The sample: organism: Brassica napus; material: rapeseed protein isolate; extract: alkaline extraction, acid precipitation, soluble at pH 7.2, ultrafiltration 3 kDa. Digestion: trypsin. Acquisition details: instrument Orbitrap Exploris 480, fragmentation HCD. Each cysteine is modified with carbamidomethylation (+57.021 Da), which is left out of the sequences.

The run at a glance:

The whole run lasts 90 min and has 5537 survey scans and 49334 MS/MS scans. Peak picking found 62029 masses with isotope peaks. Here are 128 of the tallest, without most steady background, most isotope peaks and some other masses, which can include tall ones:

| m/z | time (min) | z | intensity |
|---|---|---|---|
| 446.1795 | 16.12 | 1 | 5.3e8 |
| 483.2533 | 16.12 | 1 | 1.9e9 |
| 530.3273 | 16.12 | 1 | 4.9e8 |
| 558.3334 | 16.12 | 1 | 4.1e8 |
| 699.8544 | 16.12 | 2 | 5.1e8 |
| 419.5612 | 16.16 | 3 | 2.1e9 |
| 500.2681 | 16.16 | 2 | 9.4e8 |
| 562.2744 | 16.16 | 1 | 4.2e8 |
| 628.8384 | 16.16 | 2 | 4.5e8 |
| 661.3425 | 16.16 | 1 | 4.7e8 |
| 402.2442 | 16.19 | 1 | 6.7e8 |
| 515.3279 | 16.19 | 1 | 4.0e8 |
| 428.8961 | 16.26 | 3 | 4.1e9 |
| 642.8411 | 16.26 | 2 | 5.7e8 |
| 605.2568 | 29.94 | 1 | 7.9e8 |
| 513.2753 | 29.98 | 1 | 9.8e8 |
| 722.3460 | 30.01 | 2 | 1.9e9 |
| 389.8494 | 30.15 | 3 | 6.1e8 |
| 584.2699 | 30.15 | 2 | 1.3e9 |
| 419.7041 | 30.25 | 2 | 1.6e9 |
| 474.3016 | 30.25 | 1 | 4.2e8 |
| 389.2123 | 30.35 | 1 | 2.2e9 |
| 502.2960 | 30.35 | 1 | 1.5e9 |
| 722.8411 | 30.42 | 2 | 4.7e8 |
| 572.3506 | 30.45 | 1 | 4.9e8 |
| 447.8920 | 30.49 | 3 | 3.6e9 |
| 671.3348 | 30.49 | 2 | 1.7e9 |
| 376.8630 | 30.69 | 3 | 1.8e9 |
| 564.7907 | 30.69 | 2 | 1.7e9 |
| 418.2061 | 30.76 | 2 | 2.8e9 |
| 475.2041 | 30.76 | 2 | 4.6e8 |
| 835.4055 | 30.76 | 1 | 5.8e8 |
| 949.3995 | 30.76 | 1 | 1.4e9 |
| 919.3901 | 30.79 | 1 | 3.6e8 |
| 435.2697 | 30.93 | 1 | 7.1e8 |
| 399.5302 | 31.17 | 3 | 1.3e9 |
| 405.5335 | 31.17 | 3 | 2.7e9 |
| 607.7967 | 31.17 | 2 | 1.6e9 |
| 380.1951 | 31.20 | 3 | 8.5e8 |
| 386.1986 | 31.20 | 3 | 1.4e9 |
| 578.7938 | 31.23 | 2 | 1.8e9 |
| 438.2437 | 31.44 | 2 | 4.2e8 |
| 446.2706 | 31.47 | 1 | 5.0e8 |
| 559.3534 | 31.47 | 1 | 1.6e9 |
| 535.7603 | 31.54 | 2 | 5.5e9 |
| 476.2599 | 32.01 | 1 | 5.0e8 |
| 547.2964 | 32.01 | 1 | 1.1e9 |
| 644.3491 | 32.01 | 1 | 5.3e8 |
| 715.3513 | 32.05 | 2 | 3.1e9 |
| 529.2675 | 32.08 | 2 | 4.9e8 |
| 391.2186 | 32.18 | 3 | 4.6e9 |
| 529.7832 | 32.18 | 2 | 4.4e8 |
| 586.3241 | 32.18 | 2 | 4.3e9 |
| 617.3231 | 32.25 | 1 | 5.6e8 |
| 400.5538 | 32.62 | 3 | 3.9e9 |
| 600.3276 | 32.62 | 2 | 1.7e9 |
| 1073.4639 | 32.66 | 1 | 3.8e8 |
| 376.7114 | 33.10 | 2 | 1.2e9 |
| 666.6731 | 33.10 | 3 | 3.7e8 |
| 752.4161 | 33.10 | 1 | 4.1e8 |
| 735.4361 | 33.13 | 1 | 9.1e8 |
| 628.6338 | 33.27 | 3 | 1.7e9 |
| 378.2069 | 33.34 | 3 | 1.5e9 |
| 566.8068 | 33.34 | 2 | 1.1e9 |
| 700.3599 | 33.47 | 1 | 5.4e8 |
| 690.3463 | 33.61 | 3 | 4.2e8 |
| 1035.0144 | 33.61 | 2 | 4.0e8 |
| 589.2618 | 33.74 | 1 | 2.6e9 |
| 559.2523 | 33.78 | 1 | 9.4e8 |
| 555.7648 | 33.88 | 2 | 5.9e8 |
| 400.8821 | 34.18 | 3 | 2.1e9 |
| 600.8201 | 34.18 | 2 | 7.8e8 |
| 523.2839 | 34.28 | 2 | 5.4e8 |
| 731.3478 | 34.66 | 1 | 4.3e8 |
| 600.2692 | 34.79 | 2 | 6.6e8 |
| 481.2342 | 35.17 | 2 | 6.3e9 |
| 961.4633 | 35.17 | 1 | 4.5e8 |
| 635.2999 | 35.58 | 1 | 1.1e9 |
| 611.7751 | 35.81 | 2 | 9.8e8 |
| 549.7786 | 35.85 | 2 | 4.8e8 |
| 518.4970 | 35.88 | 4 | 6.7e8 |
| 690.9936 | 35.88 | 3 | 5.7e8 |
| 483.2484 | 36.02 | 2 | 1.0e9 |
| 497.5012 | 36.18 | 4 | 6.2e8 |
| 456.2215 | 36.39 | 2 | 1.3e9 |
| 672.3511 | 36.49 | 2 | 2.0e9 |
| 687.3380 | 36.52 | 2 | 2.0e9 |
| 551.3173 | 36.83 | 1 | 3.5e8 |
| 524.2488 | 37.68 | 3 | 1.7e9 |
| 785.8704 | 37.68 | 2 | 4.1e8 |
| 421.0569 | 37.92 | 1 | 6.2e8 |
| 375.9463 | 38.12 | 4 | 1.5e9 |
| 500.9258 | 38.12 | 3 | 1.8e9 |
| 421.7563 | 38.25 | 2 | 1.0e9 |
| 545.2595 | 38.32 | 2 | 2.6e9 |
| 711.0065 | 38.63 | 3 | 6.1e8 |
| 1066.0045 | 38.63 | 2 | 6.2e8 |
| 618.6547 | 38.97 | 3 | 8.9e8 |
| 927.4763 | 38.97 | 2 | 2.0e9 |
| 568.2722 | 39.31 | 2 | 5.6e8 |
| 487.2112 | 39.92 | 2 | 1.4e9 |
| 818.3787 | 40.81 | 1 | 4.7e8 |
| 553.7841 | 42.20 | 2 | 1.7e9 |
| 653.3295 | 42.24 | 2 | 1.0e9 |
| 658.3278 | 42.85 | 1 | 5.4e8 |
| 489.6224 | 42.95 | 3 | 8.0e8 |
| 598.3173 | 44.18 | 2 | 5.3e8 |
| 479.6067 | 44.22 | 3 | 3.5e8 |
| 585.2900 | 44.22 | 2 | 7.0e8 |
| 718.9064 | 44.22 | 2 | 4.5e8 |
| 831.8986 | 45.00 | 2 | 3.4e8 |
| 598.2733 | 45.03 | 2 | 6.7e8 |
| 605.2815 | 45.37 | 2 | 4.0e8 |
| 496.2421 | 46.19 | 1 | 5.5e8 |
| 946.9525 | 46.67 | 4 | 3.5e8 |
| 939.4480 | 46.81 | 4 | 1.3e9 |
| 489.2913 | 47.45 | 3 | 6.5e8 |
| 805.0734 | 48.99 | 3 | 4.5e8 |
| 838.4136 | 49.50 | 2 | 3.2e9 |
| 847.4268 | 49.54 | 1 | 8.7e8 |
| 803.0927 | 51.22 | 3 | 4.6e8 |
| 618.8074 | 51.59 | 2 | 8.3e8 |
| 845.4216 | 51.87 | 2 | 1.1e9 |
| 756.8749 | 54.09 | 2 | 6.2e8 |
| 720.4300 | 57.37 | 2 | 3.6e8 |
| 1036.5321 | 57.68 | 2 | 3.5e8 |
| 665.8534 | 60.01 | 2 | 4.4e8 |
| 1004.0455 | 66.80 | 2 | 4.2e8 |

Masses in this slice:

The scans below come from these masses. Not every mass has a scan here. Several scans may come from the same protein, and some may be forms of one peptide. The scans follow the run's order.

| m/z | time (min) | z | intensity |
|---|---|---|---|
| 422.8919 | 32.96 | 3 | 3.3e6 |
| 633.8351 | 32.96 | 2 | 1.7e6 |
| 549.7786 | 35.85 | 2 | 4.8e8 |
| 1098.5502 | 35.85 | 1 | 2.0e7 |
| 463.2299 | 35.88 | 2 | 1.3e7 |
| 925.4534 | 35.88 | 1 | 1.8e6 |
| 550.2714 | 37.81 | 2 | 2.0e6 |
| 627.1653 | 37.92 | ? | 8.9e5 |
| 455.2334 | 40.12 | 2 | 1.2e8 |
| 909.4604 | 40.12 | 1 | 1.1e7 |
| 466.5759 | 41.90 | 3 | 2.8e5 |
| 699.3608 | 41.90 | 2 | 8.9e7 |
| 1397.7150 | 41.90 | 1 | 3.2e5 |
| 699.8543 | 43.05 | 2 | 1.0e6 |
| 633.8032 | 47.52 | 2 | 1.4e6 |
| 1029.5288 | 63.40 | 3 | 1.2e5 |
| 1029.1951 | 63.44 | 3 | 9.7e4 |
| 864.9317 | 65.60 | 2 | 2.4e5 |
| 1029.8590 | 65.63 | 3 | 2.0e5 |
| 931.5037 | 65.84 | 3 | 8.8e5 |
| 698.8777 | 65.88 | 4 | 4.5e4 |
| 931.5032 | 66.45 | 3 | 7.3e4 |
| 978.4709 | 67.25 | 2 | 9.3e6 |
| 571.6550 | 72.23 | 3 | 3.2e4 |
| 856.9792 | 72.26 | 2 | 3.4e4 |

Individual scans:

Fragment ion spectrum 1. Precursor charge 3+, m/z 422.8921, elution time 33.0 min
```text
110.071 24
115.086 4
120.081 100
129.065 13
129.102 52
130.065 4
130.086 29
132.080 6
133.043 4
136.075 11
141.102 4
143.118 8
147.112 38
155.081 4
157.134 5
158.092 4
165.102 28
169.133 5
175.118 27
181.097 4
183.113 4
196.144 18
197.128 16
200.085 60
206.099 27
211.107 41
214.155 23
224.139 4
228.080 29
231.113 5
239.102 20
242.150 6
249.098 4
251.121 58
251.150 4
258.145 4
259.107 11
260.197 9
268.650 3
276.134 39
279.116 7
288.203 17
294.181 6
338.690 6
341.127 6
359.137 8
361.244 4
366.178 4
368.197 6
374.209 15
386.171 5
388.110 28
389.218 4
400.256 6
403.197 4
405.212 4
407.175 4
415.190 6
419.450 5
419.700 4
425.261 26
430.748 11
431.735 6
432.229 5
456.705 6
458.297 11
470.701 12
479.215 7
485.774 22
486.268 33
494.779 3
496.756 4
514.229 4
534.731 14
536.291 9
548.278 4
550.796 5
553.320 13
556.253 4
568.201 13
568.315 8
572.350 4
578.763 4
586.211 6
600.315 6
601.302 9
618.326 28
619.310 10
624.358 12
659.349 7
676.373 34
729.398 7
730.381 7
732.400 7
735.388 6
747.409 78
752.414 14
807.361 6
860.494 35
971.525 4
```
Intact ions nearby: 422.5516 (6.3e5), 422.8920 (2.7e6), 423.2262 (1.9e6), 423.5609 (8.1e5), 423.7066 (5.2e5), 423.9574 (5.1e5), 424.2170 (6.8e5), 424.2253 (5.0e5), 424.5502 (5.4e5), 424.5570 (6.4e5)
Matched peaks:
* 147.112 = y1
* 676.373 = y6
* 338.690 = y6^2
* 747.409 = y7
* 374.209 = y7^2
* 860.494 = y8
* 430.748 = y8^2
* 494.779 = y9^2
* 568.315 = y10^2
* 279.116 = b2
* 407.175 = b3
* 496.756 = b9^2
* 129.102 = y1-H2O
* 130.086 = y1-NH3
* 258.145 = y2-NH3
* 659.349 = y6-NH3
* 729.398 = y7-H2O
* 730.381 = y7-NH3
* 971.525 = y9-NH3
* 485.774 = y9-H2O^2
* 486.268 = y9-NH3^2
* 251.121 = a2
* 242.150 = int. IAG
* 389.218 = int. FQI
* 120.081 = immonium F
Best candidate: MFQIAGSRTQK, probability 0.99
From: 11S globulin (BnaC08g43570D, A0A078FAN5)

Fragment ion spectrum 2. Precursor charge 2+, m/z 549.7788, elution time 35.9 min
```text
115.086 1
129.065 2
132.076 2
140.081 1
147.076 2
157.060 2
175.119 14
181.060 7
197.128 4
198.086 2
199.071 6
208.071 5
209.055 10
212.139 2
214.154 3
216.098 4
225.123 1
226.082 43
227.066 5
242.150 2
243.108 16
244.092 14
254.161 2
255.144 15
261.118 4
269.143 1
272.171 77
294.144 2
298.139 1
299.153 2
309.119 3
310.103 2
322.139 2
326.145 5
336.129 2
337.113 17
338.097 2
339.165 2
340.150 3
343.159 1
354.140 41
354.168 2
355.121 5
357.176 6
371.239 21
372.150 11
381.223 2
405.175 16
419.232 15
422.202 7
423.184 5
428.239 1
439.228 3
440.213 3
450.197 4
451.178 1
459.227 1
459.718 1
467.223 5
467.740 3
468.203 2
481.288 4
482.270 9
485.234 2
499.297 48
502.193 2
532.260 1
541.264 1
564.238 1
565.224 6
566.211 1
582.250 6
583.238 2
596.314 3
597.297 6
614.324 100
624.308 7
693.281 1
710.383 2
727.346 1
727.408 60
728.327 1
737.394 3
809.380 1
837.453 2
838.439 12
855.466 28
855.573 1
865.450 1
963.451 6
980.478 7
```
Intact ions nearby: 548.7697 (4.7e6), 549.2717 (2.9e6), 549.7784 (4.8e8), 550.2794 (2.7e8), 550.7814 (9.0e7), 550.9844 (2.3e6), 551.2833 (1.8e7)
Matched peaks:
* 175.119 = y1
* 272.171 = y2
* 371.239 = y3
* 499.297 = y4
* 614.324 = y5
* 727.408 = y6
* 855.466 = y7
* 428.239 = y7^2
* 244.092 = b2
* 372.150 = b3
* 485.234 = b4
* 254.161 = y2-H2O
* 255.144 = y2-NH3
* 481.288 = y4-H2O
* 482.270 = y4-NH3
* 596.314 = y5-H2O
* 597.297 = y5-NH3
* 299.153 = y5-NH3^2
* 710.383 = y6-NH3
* 837.453 = y7-H2O
* 838.439 = y7-NH3
* 419.232 = y7-H2O^2
* 226.082 = b2-H2O
* 227.066 = b2-NH3
* 354.140 = b3-H2O
* 355.121 = b3-NH3
* 467.223 = b4-H2O
* 468.203 = b4-NH3
* 582.250 = b5-H2O
* 583.238 = b5-NH3
* 809.380 = b7-H2O
* 216.098 = a2
* 541.264 = prec-NH3^2
* 197.128 = int. VP
* 214.154 = int. QL-CO
* 242.150 = int. QL
* 243.108 = int. NQ
* 343.159 = int. DQV
* 357.176 = int. QLD
* 440.213 = int. DQVP
Best candidate: ENQLDQVPR, probability 0.99
From: 11S globulin (BnaC08g43570D, A0A078FAN5)

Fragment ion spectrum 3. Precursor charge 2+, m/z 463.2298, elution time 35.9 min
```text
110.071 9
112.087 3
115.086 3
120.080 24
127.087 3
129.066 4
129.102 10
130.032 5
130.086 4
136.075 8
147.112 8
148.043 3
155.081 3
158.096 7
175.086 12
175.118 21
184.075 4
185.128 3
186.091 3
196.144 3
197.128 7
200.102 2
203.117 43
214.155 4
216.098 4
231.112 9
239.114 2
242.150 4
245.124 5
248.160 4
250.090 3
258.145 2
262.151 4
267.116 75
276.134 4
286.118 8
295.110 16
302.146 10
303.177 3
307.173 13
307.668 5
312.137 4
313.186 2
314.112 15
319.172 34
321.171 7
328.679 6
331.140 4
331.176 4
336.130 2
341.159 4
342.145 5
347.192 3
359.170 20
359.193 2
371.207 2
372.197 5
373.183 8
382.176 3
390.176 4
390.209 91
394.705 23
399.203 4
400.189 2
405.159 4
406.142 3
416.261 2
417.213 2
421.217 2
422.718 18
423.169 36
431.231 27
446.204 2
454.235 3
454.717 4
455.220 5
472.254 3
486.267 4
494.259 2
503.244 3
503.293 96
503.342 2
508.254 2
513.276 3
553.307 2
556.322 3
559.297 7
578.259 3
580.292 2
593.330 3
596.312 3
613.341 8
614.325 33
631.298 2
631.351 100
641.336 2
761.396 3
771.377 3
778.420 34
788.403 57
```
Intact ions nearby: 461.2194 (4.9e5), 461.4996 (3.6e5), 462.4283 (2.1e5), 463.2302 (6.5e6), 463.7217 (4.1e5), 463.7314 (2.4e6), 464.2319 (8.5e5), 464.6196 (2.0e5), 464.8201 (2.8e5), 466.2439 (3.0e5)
Matched peaks:
* 175.118 = y1
* 262.151 = y2
* 319.172 = y3
* 390.209 = y4
* 503.293 = y5
* 631.351 = y6
* 778.420 = y7
* 295.110 = b2
* 423.169 = b3
* 245.124 = y2-NH3
* 302.146 = y3-NH3
* 372.197 = y4-H2O
* 373.183 = y4-NH3
* 486.267 = y5-NH3
* 613.341 = y6-H2O
* 614.325 = y6-NH3
* 307.173 = y6-H2O^2
* 307.668 = y6-NH3^2
* 761.396 = y7-NH3
* 231.112 = b2-CH4SO
* 359.170 = b3-CH4SO
* 405.159 = b3-H2O
* 406.142 = b3-NH3
* 472.254 = b4-CH4SO
* 267.116 = a2
* 431.231 = prec-CH4SO^2
* 454.717 = prec-NH3^2
* 129.066 = int. AG
* 185.128 = int. IA
* 214.155 = int. QI-CO
* 216.098 = int. AGS
* 242.150 = int. QI
* 276.134 = int. FQ
* 313.186 = int. QIA
* 112.087 = immonium R-NH3
* 120.080 = immonium F
* 455.220 = prec-NH3^2 M+1
Best candidate: M(ox)FQIAGSR, probability 0.99
From: 11S globulin (BnaC08g43570D, A0A078FAN5)

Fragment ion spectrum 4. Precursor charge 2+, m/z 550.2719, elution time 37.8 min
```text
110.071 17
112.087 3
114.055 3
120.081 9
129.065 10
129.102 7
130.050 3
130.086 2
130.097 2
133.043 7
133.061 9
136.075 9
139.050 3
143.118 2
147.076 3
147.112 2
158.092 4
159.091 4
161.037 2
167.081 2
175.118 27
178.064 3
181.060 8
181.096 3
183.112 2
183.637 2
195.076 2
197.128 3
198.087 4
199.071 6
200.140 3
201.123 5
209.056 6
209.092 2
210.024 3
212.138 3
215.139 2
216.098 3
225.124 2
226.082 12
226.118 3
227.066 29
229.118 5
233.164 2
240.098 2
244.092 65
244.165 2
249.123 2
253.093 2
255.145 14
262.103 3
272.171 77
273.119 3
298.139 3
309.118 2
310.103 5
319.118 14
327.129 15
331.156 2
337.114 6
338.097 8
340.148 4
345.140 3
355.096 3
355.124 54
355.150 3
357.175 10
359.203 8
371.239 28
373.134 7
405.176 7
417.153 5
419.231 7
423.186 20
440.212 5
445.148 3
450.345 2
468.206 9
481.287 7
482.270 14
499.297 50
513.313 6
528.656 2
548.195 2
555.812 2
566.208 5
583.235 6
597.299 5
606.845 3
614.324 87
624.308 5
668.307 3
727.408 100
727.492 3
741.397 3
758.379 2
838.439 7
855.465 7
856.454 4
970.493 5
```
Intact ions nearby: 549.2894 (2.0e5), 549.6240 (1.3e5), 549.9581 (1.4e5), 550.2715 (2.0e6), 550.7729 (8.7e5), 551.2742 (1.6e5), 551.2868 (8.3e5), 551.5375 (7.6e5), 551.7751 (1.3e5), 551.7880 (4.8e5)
Compared with scan 2, this peptide measures about 0.99 Da heavier. Recurring here: scan 2's b2, y1, y2, y3, y4, y5 and y6. Moved by the same mass: that scan's b3 to 373.134, y7 to 856.454.
Matched peaks:
* 175.118 = y1
* 272.171 = y2
* 371.239 = y3
* 499.297 = y4
* 614.324 = y5
* 727.408 = y6
* 856.454 = y7
* 970.493 = y8
* 244.092 = b2
* 373.134 = b3
* 158.092 = y1-NH3
* 255.145 = y2-NH3
* 481.287 = y4-H2O
* 482.270 = y4-NH3
* 597.299 = y5-NH3
* 838.439 = y7-H2O
* 226.082 = b2-H2O
* 227.066 = b2-NH3
* 355.124 = b3-H2O
* 468.206 = b4-H2O
* 583.235 = b5-H2O
* 216.098 = a2
* 345.140 = a3
* 197.128 = int. VP
* 201.123 = int. LD-CO
* 229.118 = int. LD
* 357.175 = int. NQ(deam)L
* 440.212 = int. DQVP
* 112.087 = immonium R-NH3
Best candidate: ENQ(deam)LDQVPR, probability 0.95
From: 11S globulin (BnaC08g43570D, A0A078FAN5)

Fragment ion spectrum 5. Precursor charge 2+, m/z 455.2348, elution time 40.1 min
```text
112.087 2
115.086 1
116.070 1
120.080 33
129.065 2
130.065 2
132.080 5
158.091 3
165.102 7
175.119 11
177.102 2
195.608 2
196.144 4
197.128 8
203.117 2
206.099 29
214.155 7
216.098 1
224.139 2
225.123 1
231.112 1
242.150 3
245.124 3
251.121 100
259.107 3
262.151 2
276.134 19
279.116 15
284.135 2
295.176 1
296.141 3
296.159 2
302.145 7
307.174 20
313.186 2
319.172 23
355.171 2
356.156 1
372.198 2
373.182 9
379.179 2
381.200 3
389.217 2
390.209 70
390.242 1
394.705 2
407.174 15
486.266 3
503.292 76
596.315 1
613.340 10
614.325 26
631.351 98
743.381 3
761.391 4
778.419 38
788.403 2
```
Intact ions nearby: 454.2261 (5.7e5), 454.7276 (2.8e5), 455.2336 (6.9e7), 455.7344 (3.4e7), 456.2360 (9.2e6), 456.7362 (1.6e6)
Relative to scan 3, this peptide measures about 15.99 Da lighter. The peaks in common include that scan's y1, y2, y3, y4, y5, y6 and y7. Shifted by that mass: scan 3's b2 to 279.116, b3 to 407.174.
Matched peaks:
* 175.119 = y1
* 262.151 = y2
* 319.172 = y3
* 390.209 = y4
* 195.608 = y4^2
* 503.292 = y5
* 631.351 = y6
* 778.419 = y7
* 279.116 = b2
* 407.174 = b3
* 158.091 = y1-NH3
* 245.124 = y2-NH3
* 302.145 = y3-NH3
* 372.198 = y4-H2O
* 373.182 = y4-NH3
* 486.266 = y5-NH3
* 613.340 = y6-H2O
* 614.325 = y6-NH3
* 307.174 = y6-H2O^2
* 761.391 = y7-NH3
* 381.200 = y7-NH3^2
* 251.121 = a2
* 379.179 = a3
* 129.065 = int. AG
* 214.155 = int. QI-CO
* 216.098 = int. AGS
* 242.150 = int. QI
* 276.134 = int. FQ
* 313.186 = int. QIA
* 389.217 = int. FQI
* 112.087 = immonium R-NH3
* 120.080 = immonium F
Best candidate: MFQIAGSR, probability 0.99
From: 11S globulin (BnaC08g43570D, A0A078FAN5)

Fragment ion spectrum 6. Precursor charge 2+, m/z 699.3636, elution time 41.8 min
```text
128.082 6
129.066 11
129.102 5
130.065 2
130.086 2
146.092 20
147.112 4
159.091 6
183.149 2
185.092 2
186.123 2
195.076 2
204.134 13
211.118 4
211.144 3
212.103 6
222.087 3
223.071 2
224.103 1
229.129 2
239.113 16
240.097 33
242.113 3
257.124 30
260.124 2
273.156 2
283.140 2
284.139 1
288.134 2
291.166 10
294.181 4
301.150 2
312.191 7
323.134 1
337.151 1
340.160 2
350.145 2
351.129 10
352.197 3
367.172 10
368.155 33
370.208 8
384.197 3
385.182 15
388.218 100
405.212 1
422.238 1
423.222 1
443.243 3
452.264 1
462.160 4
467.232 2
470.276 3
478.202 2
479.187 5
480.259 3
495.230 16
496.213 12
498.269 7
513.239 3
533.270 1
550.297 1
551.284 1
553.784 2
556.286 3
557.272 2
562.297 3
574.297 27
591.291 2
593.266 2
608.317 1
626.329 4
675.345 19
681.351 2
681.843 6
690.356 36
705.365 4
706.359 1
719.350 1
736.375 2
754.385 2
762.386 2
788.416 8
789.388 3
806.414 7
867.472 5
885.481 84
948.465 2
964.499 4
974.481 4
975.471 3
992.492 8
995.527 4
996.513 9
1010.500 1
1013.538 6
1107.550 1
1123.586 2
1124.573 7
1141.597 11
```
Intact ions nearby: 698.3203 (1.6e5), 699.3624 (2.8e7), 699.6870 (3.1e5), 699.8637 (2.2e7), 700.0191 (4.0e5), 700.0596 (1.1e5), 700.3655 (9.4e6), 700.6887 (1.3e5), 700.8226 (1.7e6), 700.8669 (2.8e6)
Matched peaks:
* 147.112 = y1
* 204.134 = y2
* 291.166 = y3
* 388.218 = y4
* 574.297 = y5
* 675.345 = y6
* 885.481 = y8
* 443.243 = y8^2
* 1013.538 = y9
* 1141.597 = y10
* 257.124 = b2
* 385.182 = b3
* 513.239 = b4
* 1010.500 = b8
* 1107.550 = b9
* 129.102 = y1-H2O
* 130.086 = y1-NH3
* 186.123 = y2-H2O
* 273.156 = y3-H2O
* 370.208 = y4-H2O
* 556.286 = y5-H2O
* 557.272 = y5-NH3
* 867.472 = y8-H2O
* 995.527 = y9-H2O
* 996.513 = y9-NH3
* 498.269 = y9-H2O^2
* 1123.586 = y10-H2O
* 1124.573 = y10-NH3
* 562.297 = y10-H2O^2
* 626.329 = y11-H2O^2
* 239.113 = b2-H2O
* 240.097 = b2-NH3
* 367.172 = b3-H2O
* 368.155 = b3-NH3
* 495.230 = b4-H2O
* 496.213 = b4-NH3
* 593.266 = b5-NH3
* 705.365 = b6-H2O
* 806.414 = b7-H2O
* 992.492 = b8-H2O
* 229.129 = a2
* 690.356 = prec-H2O^2
* 183.149 = int. PL-CO
* 185.092 = int. PS
* 211.144 = int. PL
* 224.103 = int. PSG-H2O
* 242.113 = int. PSG
* 284.139 = int. WP
* 288.134 = int. TW
* 294.181 = int. PLT-H2O
* 312.191 = int. PLT
* 159.091 = immonium W
Best candidate: QQQQPLTWPSGK, probability 0.99
From: 11S globulin (BnaC08g43570D, A0A078FAN5)

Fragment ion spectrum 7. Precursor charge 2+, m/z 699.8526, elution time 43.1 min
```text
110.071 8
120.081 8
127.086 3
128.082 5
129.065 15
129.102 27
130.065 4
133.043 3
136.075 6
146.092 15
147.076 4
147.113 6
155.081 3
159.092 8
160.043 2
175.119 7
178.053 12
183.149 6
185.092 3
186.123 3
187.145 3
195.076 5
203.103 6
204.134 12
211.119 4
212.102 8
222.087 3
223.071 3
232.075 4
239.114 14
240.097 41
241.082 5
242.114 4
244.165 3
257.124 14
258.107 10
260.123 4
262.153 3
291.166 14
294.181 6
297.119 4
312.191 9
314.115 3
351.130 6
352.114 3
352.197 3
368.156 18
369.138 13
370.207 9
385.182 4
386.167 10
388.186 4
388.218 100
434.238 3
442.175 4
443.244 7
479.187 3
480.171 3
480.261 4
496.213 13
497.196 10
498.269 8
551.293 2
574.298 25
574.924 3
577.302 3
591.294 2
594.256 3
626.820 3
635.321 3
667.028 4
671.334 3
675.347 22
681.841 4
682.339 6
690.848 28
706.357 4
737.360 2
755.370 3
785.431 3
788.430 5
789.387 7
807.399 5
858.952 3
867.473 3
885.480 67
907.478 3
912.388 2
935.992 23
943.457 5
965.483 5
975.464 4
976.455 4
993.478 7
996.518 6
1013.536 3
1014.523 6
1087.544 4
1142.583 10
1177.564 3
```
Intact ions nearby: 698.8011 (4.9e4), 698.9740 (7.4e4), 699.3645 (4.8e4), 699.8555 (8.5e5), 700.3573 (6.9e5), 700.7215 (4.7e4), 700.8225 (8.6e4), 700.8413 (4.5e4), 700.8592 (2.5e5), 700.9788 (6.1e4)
Matched peaks:
* 147.113 = y1
* 204.134 = y2
* 291.166 = y3
* 388.218 = y4
* 574.298 = y5
* 675.347 = y6
* 788.430 = y7
* 885.480 = y8
* 443.244 = y8^2
* 1013.536 = y9
* 258.107 = b2
* 386.167 = b3
* 129.102 = y1-H2O
* 186.123 = y2-H2O
* 370.207 = y4-H2O
* 867.473 = y8-H2O
* 434.238 = y8-H2O^2
* 996.518 = y9-NH3
* 498.269 = y9-H2O^2
* 626.820 = y11-NH3^2
* 240.097 = b2-H2O
* 241.082 = b2-NH3
* 368.156 = b3-H2O
* 369.138 = b3-NH3
* 496.213 = b4-H2O
* 497.196 = b4-NH3
* 594.256 = b5-NH3
* 706.357 = b6-H2O
* 807.399 = b7-H2O
* 993.478 = b8-H2O
* 1177.564 = b10-H2O
* 690.848 = prec-H2O^2
* 185.092 = int. PS
* 242.114 = int. PSG
* 257.124 = int. QQ
* 294.181 = int. PLT-H2O
* 312.191 = int. PLT
* 385.182 = int. QQQ
* 159.092 = immonium W
Best candidate: EQQQPLTWPSGK, probability 0.99
From: 11S globulin (BnaC08g43570D, A0A078FAN5) (or a close relative)

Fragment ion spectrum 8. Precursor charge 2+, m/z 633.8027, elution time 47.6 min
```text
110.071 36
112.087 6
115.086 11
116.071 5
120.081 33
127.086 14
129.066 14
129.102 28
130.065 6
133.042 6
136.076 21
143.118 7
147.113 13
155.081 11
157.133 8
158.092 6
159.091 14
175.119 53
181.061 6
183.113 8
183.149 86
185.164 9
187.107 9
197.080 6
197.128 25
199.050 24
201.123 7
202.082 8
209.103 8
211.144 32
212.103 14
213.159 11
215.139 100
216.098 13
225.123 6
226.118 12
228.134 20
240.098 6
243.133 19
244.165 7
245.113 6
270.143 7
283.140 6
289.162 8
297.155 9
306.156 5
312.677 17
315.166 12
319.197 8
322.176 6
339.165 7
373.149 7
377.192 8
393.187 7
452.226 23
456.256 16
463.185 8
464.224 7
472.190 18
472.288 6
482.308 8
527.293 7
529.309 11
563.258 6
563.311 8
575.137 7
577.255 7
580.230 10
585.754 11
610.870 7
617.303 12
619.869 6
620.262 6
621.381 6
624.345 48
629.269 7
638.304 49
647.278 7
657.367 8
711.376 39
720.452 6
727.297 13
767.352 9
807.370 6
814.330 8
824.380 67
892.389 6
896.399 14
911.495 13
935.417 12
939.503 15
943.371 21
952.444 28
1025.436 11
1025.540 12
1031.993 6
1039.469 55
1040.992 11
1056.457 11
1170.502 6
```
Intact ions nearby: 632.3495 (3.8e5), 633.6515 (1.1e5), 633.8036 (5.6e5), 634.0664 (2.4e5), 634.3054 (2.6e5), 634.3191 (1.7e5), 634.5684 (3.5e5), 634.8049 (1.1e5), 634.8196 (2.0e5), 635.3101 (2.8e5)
Matched peaks:
* 175.119 = y1
* 289.162 = y2
* 452.226 = y3
* 638.304 = y4
* 824.380 = y5
* 952.444 = y6
* 1039.469 = y7
* 129.066 = b2
* 228.134 = b3
* 315.166 = b4
* 158.092 = y1-NH3
* 935.417 = y6-NH3
* 297.155 = b4-H2O
* 112.087 = immonium R-NH3
* 136.076 = immonium Y
* 159.091 = immonium W
Best candidate: AGVSQWWYNR, probability 0.99
From: 11S globulin (BnaC08g43570D, A0A078FAN5)

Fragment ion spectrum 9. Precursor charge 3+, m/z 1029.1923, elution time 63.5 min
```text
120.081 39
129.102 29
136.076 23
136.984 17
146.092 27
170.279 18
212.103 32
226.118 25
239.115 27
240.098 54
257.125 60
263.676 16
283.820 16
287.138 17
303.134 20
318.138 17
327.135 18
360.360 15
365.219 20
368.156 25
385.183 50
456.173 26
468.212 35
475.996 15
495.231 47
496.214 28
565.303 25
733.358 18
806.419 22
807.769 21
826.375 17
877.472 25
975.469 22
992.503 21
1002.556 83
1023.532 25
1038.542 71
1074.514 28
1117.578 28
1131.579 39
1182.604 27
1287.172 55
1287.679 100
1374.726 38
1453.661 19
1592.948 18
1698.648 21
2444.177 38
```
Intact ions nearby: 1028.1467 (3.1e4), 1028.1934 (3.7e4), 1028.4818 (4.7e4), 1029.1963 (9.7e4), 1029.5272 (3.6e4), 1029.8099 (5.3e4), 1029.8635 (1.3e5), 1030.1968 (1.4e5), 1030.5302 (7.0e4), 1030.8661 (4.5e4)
Against scan 6, the neutral mass is about 1687.84 Da heavier. The peaks in common include that scan's b2 and b3. Moved by the same mass, divided by the ion's charge: scan 6's y8^2 to 1287.172 (y24^2 here).
Matched peaks:
* 365.219 = y3
* 565.303 = y5
* 1002.556 = y9
* 1117.578 = y10
* 1374.726 = y13
* 1038.542 = y20^2
* 1131.579 = y21^2
* 1287.172 = y24^2
* 257.125 = b2
* 385.183 = b3
* 129.102 = y1-H2O
* 239.115 = b2-H2O
* 240.098 = b2-NH3
* 368.156 = b3-NH3
* 495.231 = b4-H2O
* 496.214 = b4-NH3
* 806.419 = b7-H2O
* 992.503 = b8-H2O
* 212.103 = int. PN
* 226.118 = int. QP
* 120.081 = immonium F
* 1287.679 = y24^2 M+1
Best candidate: QQQQPLTWPSGKNAFSGIDPNIIAEAFK, probability 0.90
From: 11S globulin (BnaC08g43570D, A0A078FAN5)

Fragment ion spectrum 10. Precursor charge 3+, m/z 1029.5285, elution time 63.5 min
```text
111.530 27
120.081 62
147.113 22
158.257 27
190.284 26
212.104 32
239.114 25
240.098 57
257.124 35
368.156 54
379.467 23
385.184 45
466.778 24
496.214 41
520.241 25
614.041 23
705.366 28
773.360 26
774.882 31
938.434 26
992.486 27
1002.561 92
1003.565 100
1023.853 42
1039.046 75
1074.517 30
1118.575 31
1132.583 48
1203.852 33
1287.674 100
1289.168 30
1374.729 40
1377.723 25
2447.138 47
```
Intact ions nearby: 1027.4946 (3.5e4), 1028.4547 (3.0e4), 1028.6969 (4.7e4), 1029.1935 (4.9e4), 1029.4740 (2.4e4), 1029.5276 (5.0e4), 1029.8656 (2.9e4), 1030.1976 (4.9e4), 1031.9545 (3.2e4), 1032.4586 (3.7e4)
Relative to scan 9, the neutral mass is about 1.01 Da heavier. The peaks in common include that scan's b2, b3, y9 and y13.
Matched peaks:
* 147.113 = y1
* 1002.561 = y9
* 1374.729 = y13
* 257.124 = b2
* 385.184 = b3
* 239.114 = b2-H2O
* 240.098 = b2-NH3
* 368.156 = b3-NH3
* 496.214 = b4-NH3
* 705.366 = b6-H2O
* 992.486 = b8-H2O
* 774.882 = b14-NH3^2
* 1023.853 = prec-NH3^3
* 212.104 = int. PN
* 120.081 = immonium F
* 1003.565 = y9 M+1
Best candidate: QQQQPLTWPSGKN(deam)AFSGIDPNIIAEAFK, probability 0.55; or QQQQPLTWPSGKNAFSGIDPNIIAEAFK at M+1, probability 0.35
From: 11S globulin (BnaC08g43570D, A0A078FAN5)

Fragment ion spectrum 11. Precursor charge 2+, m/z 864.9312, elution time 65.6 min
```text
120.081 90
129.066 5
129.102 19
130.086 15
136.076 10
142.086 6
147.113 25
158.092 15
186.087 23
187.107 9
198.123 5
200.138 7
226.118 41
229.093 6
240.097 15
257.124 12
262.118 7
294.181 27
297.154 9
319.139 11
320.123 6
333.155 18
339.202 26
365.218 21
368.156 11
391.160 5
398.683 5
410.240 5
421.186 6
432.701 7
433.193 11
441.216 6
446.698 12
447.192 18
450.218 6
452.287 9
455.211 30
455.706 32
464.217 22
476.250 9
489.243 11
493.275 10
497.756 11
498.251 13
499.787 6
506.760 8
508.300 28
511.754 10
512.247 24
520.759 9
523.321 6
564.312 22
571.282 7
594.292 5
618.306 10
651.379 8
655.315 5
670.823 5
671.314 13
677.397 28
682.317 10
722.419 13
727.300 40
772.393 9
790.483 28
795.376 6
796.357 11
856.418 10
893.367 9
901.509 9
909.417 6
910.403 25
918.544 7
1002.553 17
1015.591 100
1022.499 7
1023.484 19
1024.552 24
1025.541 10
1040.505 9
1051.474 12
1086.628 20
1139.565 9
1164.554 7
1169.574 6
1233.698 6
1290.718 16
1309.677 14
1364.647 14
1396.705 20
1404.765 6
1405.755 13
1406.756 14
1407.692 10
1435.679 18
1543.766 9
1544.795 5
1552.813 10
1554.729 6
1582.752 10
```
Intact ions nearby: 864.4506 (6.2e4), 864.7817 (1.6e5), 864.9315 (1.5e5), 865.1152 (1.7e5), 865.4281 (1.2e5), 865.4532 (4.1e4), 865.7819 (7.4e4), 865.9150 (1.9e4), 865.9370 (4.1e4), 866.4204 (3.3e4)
Matched peaks:
* 147.113 = y1
* 294.181 = y2
* 365.218 = y3
* 1002.553 = y9
* 1139.565 = y10
* 1309.677 = y12
* 1396.705 = y13
* 1543.766 = y14
* 772.393 = y14^2
* 186.087 = b2
* 333.155 = b3
* 727.300 = b7
* 1051.474 = b10
* 1164.554 = b11
* 1364.647 = b13
* 1435.679 = b14
* 1582.752 = b15
* 129.102 = y1-H2O
* 130.086 = y1-NH3
* 476.250 = y4-H2O
* 493.275 = y9-NH3^2
* 618.306 = y11-NH3^2
* 158.092 = a2
* 1023.484 = a10
* 1407.692 = a14
* 856.418 = prec-NH3^2
* 120.081 = immonium F
Best candidate: NAFSGIDPNIIAEAFK + a sodium ion in place of a proton (+21.982 Da) (site open), probability 0.90
From: 11S globulin (BnaC08g43570D, A0A078FAN5)

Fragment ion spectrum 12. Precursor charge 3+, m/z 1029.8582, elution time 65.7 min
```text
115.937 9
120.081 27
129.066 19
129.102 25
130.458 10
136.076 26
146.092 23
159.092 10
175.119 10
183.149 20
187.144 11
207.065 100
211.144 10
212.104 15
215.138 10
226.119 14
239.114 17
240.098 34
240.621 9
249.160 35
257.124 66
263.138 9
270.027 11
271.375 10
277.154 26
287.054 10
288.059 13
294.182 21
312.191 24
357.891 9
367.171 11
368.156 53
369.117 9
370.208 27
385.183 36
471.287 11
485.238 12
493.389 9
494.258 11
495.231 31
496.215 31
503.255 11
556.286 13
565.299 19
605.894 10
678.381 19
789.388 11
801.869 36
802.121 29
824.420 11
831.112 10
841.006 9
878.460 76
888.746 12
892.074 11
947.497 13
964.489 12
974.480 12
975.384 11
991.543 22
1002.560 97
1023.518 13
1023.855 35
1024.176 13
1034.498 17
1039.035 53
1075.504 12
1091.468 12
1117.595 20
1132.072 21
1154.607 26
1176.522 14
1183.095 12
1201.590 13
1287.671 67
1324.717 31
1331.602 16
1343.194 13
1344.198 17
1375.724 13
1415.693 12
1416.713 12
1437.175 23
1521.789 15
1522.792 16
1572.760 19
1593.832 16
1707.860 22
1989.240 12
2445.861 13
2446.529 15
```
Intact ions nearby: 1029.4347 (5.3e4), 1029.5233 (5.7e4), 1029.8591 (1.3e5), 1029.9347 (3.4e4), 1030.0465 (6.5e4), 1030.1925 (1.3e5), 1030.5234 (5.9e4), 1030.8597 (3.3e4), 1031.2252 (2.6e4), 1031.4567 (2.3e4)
Matched peaks:
* 294.182 = y2
* 494.258 = y4
* 565.299 = y5
* 678.381 = y6
* 1002.560 = y9
* 1117.595 = y10
* 1521.789 = y14
* 1707.860 = y16
* 1039.035 = y20^2
* 1132.072 = y21^2
* 257.124 = b2
* 385.183 = b3
* 824.420 = b7
* 129.102 = y1-H2O
* 277.154 = y2-NH3
* 1343.194 = y25-NH3^2
* 239.114 = b2-H2O
* 240.098 = b2-NH3
* 367.171 = b3-H2O
* 368.156 = b3-NH3
* 495.231 = b4-H2O
* 496.215 = b4-NH3
* 1034.498 = b19-NH3^2
* 1023.518 = prec-H2O^3
* 1023.855 = prec-NH3^3
* 183.149 = int. PL-CO
* 187.144 = int. LT-CO
* 211.144 = int. PL
* 212.104 = int. PN
* 215.138 = int. LT
* 226.119 = int. QP
* 312.191 = int. PLT
* 370.208 = int. PSGK
* 485.238 = int. PSGKN(deam)
* 120.081 = immonium F
* 159.092 = immonium W
* 1522.792 = y14 M+1
Best candidate: QQQQPLTWPSGKN(deam)AFSGIDPNIIAEAFK at M+1, probability 0.90
From: 11S globulin (BnaC08g43570D, A0A078FAN5)

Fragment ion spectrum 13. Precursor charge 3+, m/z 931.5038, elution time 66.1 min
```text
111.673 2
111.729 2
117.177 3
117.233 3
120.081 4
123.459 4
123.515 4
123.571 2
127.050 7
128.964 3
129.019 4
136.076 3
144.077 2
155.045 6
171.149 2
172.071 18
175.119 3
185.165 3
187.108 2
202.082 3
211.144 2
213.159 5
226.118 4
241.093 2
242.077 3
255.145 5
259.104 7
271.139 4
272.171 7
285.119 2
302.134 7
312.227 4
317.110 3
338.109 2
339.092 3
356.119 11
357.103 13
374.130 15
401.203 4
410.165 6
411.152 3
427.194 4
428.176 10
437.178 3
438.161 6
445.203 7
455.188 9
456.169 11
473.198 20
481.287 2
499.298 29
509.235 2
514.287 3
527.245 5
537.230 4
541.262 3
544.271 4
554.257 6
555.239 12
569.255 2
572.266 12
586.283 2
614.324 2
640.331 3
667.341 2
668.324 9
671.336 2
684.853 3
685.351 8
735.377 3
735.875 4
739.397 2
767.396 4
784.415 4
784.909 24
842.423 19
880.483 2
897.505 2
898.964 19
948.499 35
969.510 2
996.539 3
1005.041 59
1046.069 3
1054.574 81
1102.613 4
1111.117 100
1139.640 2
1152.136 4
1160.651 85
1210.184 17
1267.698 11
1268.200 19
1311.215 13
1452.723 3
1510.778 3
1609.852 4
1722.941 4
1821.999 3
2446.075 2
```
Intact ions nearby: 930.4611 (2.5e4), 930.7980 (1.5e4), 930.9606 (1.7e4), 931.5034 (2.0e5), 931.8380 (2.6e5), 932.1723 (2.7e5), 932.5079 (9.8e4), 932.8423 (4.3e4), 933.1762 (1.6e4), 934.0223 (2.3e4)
Relative to scan 2, the neutral mass is about 1693.95 Da heavier. Recurring here: scan 2's y1, y2, y4 and y5.
Matched peaks:
* 175.119 = y1
* 272.171 = y2
* 499.298 = y4
* 614.324 = y5
* 969.510 = y8
* 684.853 = y11^2
* 735.377 = y12^2
* 784.909 = y13^2
* 842.423 = y14^2
* 898.964 = y15^2
* 948.499 = y16^2
* 1005.041 = y17^2
* 1054.574 = y18^2
* 1111.117 = y19^2
* 1160.651 = y20^2
* 1210.184 = y21^2
* 1267.698 = y22^2
* 1311.215 = y23^2
* 172.071 = b2
* 259.104 = b3
* 374.130 = b4
* 473.198 = b5
* 572.266 = b6
* 685.351 = b7
* 784.415 = b8
* 897.505 = b9
* 255.145 = y2-NH3
* 481.287 = y4-H2O
* 541.262 = y9-NH3^2
* 1452.723 = y12-NH3
* 1046.069 = y18-NH3^2
* 1102.613 = y19-NH3^2
* 1152.136 = y20-NH3^2
* 155.045 = b2-NH3
* 241.093 = b3-H2O
* 242.077 = b3-NH3
* 356.119 = b4-H2O
* 357.103 = b4-NH3
* 455.188 = b5-H2O
* 456.169 = b5-NH3
* 554.257 = b6-H2O
* 555.239 = b6-NH3
* 667.341 = b7-H2O
* 668.324 = b7-NH3
* 767.396 = b8-NH3
* 880.483 = b9-NH3
* 144.077 = a2
* 445.203 = a5
* 544.271 = a6
* 185.165 = int. VI-CO
* 202.082 = int. NS
* 213.159 = int. VI
* 302.134 = int. SDV
* 312.227 = int. VVI
* 317.110 = int. NSD
* 401.203 = int. SDVV
* 735.875 = y12^2 M+1
* 1268.200 = y22^2 M+1
Best candidate: GNSDVVIVIVLDVTNRENQLDQVPR, probability 0.99
From: 11S globulin (BnaC08g43570D, A0A078FAN5)

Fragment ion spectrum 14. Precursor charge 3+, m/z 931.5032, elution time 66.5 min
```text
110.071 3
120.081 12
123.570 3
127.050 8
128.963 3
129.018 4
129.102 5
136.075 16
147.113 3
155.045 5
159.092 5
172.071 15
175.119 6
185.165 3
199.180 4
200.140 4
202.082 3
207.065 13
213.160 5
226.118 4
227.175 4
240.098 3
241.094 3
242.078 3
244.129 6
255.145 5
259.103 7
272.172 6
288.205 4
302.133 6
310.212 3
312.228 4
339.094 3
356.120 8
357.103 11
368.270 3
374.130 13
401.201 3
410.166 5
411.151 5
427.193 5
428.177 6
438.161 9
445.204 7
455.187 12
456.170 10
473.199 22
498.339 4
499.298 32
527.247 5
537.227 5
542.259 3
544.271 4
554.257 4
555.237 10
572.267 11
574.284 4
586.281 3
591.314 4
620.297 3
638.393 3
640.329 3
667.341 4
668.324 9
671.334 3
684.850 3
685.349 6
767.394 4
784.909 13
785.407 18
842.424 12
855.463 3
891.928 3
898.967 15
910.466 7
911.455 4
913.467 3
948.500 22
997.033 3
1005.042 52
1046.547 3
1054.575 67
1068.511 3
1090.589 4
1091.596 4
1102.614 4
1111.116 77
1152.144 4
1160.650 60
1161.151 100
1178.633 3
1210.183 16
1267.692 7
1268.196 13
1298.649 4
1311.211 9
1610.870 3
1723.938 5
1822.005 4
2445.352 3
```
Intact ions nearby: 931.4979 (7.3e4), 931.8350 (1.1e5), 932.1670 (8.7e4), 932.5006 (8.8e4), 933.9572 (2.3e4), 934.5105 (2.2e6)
The same precursor as scan 13 and at about the same time. The peaks in common include that scan's y16^2, y17^2, y18^2, y19^2, y20^2, y21^2, y22^2 and y23^2.
Matched peaks:
* 175.119 = y1
* 272.172 = y2
* 499.298 = y4
* 855.463 = y7
* 684.850 = y11^2
* 784.909 = y13^2
* 842.424 = y14^2
* 898.967 = y15^2
* 948.500 = y16^2
* 1005.042 = y17^2
* 1054.575 = y18^2
* 1111.116 = y19^2
* 1160.650 = y20^2
* 1210.183 = y21^2
* 1267.692 = y22^2
* 1311.211 = y23^2
* 172.071 = b2
* 259.103 = b3
* 374.130 = b4
* 473.199 = b5
* 572.267 = b6
* 685.349 = b7
* 255.145 = y2-NH3
* 1152.144 = y20-NH3^2
* 155.045 = b2-NH3
* 241.094 = b3-H2O
* 242.078 = b3-NH3
* 356.120 = b4-H2O
* 357.103 = b4-NH3
* 455.187 = b5-H2O
* 456.170 = b5-NH3
* 554.257 = b6-H2O
* 555.237 = b6-NH3
* 667.341 = b7-H2O
* 668.324 = b7-NH3
* 767.394 = b8-NH3
* 445.204 = a5
* 544.271 = a6
* 185.165 = int. VI-CO
* 202.082 = int. NS
* 213.160 = int. VI
* 302.133 = int. SDV
* 312.228 = int. VVI
* 401.201 = int. SDVV
* 785.407 = y13^2 M+1
* 1161.151 = y20^2 M+1
* 1268.196 = y22^2 M+1
Best candidate: GNSDVVIVIVLDVTNRENQLDQVPR, probability 0.99
From: 11S globulin (BnaC08g43570D, A0A078FAN5)

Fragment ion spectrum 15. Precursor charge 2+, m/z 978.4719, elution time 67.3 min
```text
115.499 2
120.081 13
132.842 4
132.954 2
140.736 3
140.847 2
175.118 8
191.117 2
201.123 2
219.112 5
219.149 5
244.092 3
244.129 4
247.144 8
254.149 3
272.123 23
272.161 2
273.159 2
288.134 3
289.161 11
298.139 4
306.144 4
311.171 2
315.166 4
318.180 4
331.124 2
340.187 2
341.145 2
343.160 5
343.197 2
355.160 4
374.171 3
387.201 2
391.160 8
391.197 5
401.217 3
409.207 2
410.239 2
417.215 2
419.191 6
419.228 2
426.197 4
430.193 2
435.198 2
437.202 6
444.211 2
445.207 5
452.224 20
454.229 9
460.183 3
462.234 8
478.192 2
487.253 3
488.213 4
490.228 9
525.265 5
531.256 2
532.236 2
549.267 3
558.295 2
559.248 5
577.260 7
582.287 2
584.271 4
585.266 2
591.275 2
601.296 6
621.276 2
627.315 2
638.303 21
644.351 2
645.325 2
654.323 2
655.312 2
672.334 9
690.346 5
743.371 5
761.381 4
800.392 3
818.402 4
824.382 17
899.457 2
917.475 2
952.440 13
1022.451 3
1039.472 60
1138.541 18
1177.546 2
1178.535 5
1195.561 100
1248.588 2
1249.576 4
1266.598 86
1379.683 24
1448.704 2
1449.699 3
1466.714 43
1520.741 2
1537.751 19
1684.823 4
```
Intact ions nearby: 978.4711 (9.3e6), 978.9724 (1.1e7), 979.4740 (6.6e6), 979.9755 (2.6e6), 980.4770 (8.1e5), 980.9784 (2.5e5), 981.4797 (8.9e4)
Compared with scan 8, the neutral mass is about 689.34 Da heavier. Shared peaks include that scan's y1, y2, y3, y4, y5, y6 and y7. Shifted by that mass: scan 8's b2 to 818.402 (b9 here), b3 to 917.475 (b10 here).
Matched peaks:
* 175.118 = y1
* 289.161 = y2
* 452.224 = y3
* 638.303 = y4
* 824.382 = y5
* 952.440 = y6
* 1039.472 = y7
* 1138.541 = y8
* 1195.561 = y9
* 1266.598 = y10
* 1379.683 = y11
* 1466.714 = y12
* 1537.751 = y13
* 1684.823 = y14
* 272.123 = b3
* 419.191 = b4
* 490.228 = b5
* 577.260 = b6
* 690.346 = b7
* 761.381 = b8
* 818.402 = b9
* 917.475 = b10
* 435.198 = y3-NH3
* 621.276 = y4-NH3
* 1022.451 = y7-NH3
* 1177.546 = y9-H2O
* 1178.535 = y9-NH3
* 1248.588 = y10-H2O
* 1249.576 = y10-NH3
* 1448.704 = y12-H2O
* 1449.699 = y12-NH3
* 559.248 = b6-H2O
* 672.334 = b7-H2O
* 743.371 = b8-H2O
* 800.392 = b9-H2O
* 899.457 = b10-H2O
* 244.129 = a3
* 391.197 = a4
* 462.234 = a5
* 549.267 = a6
* 191.117 = int. FA-CO
* 201.123 = int. SL
* 219.112 = int. FA
* 219.149 = int. VF-CO
* 247.144 = int. VF
* 254.149 = int. ASL-H2O
* 272.161 = int. ASL
* 288.134 = int. FAS-H2O
* 306.144 = int. FAS
* 315.166 = int. VSQ
* 318.180 = int. VFA
* 343.197 = int. ASLA
* 419.228 = int. FASL
* 120.081 = immonium F
Best candidate: GDVFASLAGVSQWWYNR, probability 0.99
From: 11S globulin (BnaC08g43570D, A0A078FAN5)

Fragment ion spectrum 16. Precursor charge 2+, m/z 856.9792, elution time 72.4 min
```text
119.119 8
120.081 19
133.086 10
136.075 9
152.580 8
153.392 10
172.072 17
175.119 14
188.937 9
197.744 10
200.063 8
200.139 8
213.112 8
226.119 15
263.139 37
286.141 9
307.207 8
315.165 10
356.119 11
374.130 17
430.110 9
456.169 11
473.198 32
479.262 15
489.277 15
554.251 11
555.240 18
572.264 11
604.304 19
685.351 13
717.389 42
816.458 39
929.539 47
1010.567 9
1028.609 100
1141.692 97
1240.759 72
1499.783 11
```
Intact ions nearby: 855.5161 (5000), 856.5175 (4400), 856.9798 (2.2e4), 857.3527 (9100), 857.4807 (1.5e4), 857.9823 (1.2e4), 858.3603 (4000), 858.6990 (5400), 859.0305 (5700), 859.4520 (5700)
Compared with scan 14, the neutral mass is about 1079.54 Da lighter. The peaks in common include scan 14's b2, b4, b5, b6, b7 and y1.
Matched peaks:
* 175.119 = y1
* 489.277 = y4
* 604.304 = y5
* 717.389 = y6
* 816.458 = y7
* 929.539 = y8
* 1028.609 = y9
* 1141.692 = y10
* 1240.759 = y11
* 172.072 = b2
* 374.130 = b4
* 473.198 = b5
* 572.264 = b6
* 685.351 = b7
* 356.119 = b4-H2O
* 456.169 = b5-NH3
* 554.251 = b6-H2O
* 555.240 = b6-NH3
* 315.165 = int. VTN
Best candidate: GNSDVVIVIVLDVTNR, probability 0.99
From: 11S globulin (BnaC08g43570D, A0A078FAN5)

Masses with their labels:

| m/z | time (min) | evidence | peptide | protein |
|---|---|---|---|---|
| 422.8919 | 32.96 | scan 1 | MFQIAGSRTQK | 11S globulin (A0A078FAN5) |
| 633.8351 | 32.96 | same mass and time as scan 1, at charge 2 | MFQIAGSRTQK | 11S globulin (A0A078FAN5) |
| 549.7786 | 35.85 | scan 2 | ENQLDQVPR | 11S globulin (A0A078FAN5) |
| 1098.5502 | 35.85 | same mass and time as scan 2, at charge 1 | ENQLDQVPR | 11S globulin (A0A078FAN5) |
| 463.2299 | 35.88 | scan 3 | M(ox)FQIAGSR | 11S globulin (A0A078FAN5) |
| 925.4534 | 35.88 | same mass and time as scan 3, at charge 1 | M(ox)FQIAGSR | 11S globulin (A0A078FAN5) |
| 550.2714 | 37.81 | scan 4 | ENQ(deam)LDQVPR | 11S globulin (A0A078FAN5) |
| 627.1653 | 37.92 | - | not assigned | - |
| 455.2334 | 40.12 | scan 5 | MFQIAGSR | 11S globulin (A0A078FAN5) |
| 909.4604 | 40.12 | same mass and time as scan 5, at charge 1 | MFQIAGSR | 11S globulin (A0A078FAN5) |
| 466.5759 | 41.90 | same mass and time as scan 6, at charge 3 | QQQQPLTWPSGK | 11S globulin (A0A078FAN5) |
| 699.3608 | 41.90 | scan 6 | QQQQPLTWPSGK | 11S globulin (A0A078FAN5) |
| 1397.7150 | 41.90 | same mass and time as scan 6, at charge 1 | QQQQPLTWPSGK | 11S globulin (A0A078FAN5) |
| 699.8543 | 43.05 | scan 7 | EQQQPLTWPSGK | 11S globulin (A0A078FAN5) (or a close relative) |
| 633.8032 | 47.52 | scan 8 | AGVSQWWYNR | 11S globulin (A0A078FAN5) |
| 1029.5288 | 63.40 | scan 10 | QQQQPLTWPSGKN(deam)AFSGIDPNIIAEAFK (uncertain) | 11S globulin (A0A078FAN5) |
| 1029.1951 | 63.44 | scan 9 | QQQQPLTWPSGKNAFSGIDPNIIAEAFK | 11S globulin (A0A078FAN5) |
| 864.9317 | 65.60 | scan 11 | NAFSGIDPNIIAEAFK and a sodium ion in place of a proton (+21.982 Da), position not fixed by the fragments | 11S globulin (A0A078FAN5) |
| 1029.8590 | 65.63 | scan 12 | QQQQPLTWPSGKN(deam)AFSGIDPNIIAEAFK at M+1 | 11S globulin (A0A078FAN5) |
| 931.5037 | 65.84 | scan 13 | GNSDVVIVIVLDVTNRENQLDQVPR | 11S globulin (A0A078FAN5) |
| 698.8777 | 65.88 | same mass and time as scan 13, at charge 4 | GNSDVVIVIVLDVTNRENQLDQVPR | 11S globulin (A0A078FAN5) |
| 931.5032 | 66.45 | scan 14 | GNSDVVIVIVLDVTNRENQLDQVPR | 11S globulin (A0A078FAN5) |
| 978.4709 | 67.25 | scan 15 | GDVFASLAGVSQWWYNR | 11S globulin (A0A078FAN5) |
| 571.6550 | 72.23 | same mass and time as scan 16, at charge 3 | GNSDVVIVIVLDVTNR | 11S globulin (A0A078FAN5) |
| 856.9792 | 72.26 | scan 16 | GNSDVVIVIVLDVTNR | 11S globulin (A0A078FAN5) |

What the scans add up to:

- Scans 1, 2, 3, 4, 5, 6, 7, 8, 9, 10, 11, 12, 13, 14, 15 and 16: 11 peptides of 11S globulin (BnaC08g43570D, A0A078FAN5). These scans cover residues 144-224 of its 446 residues. 1 of the peptides could also come from a close relative.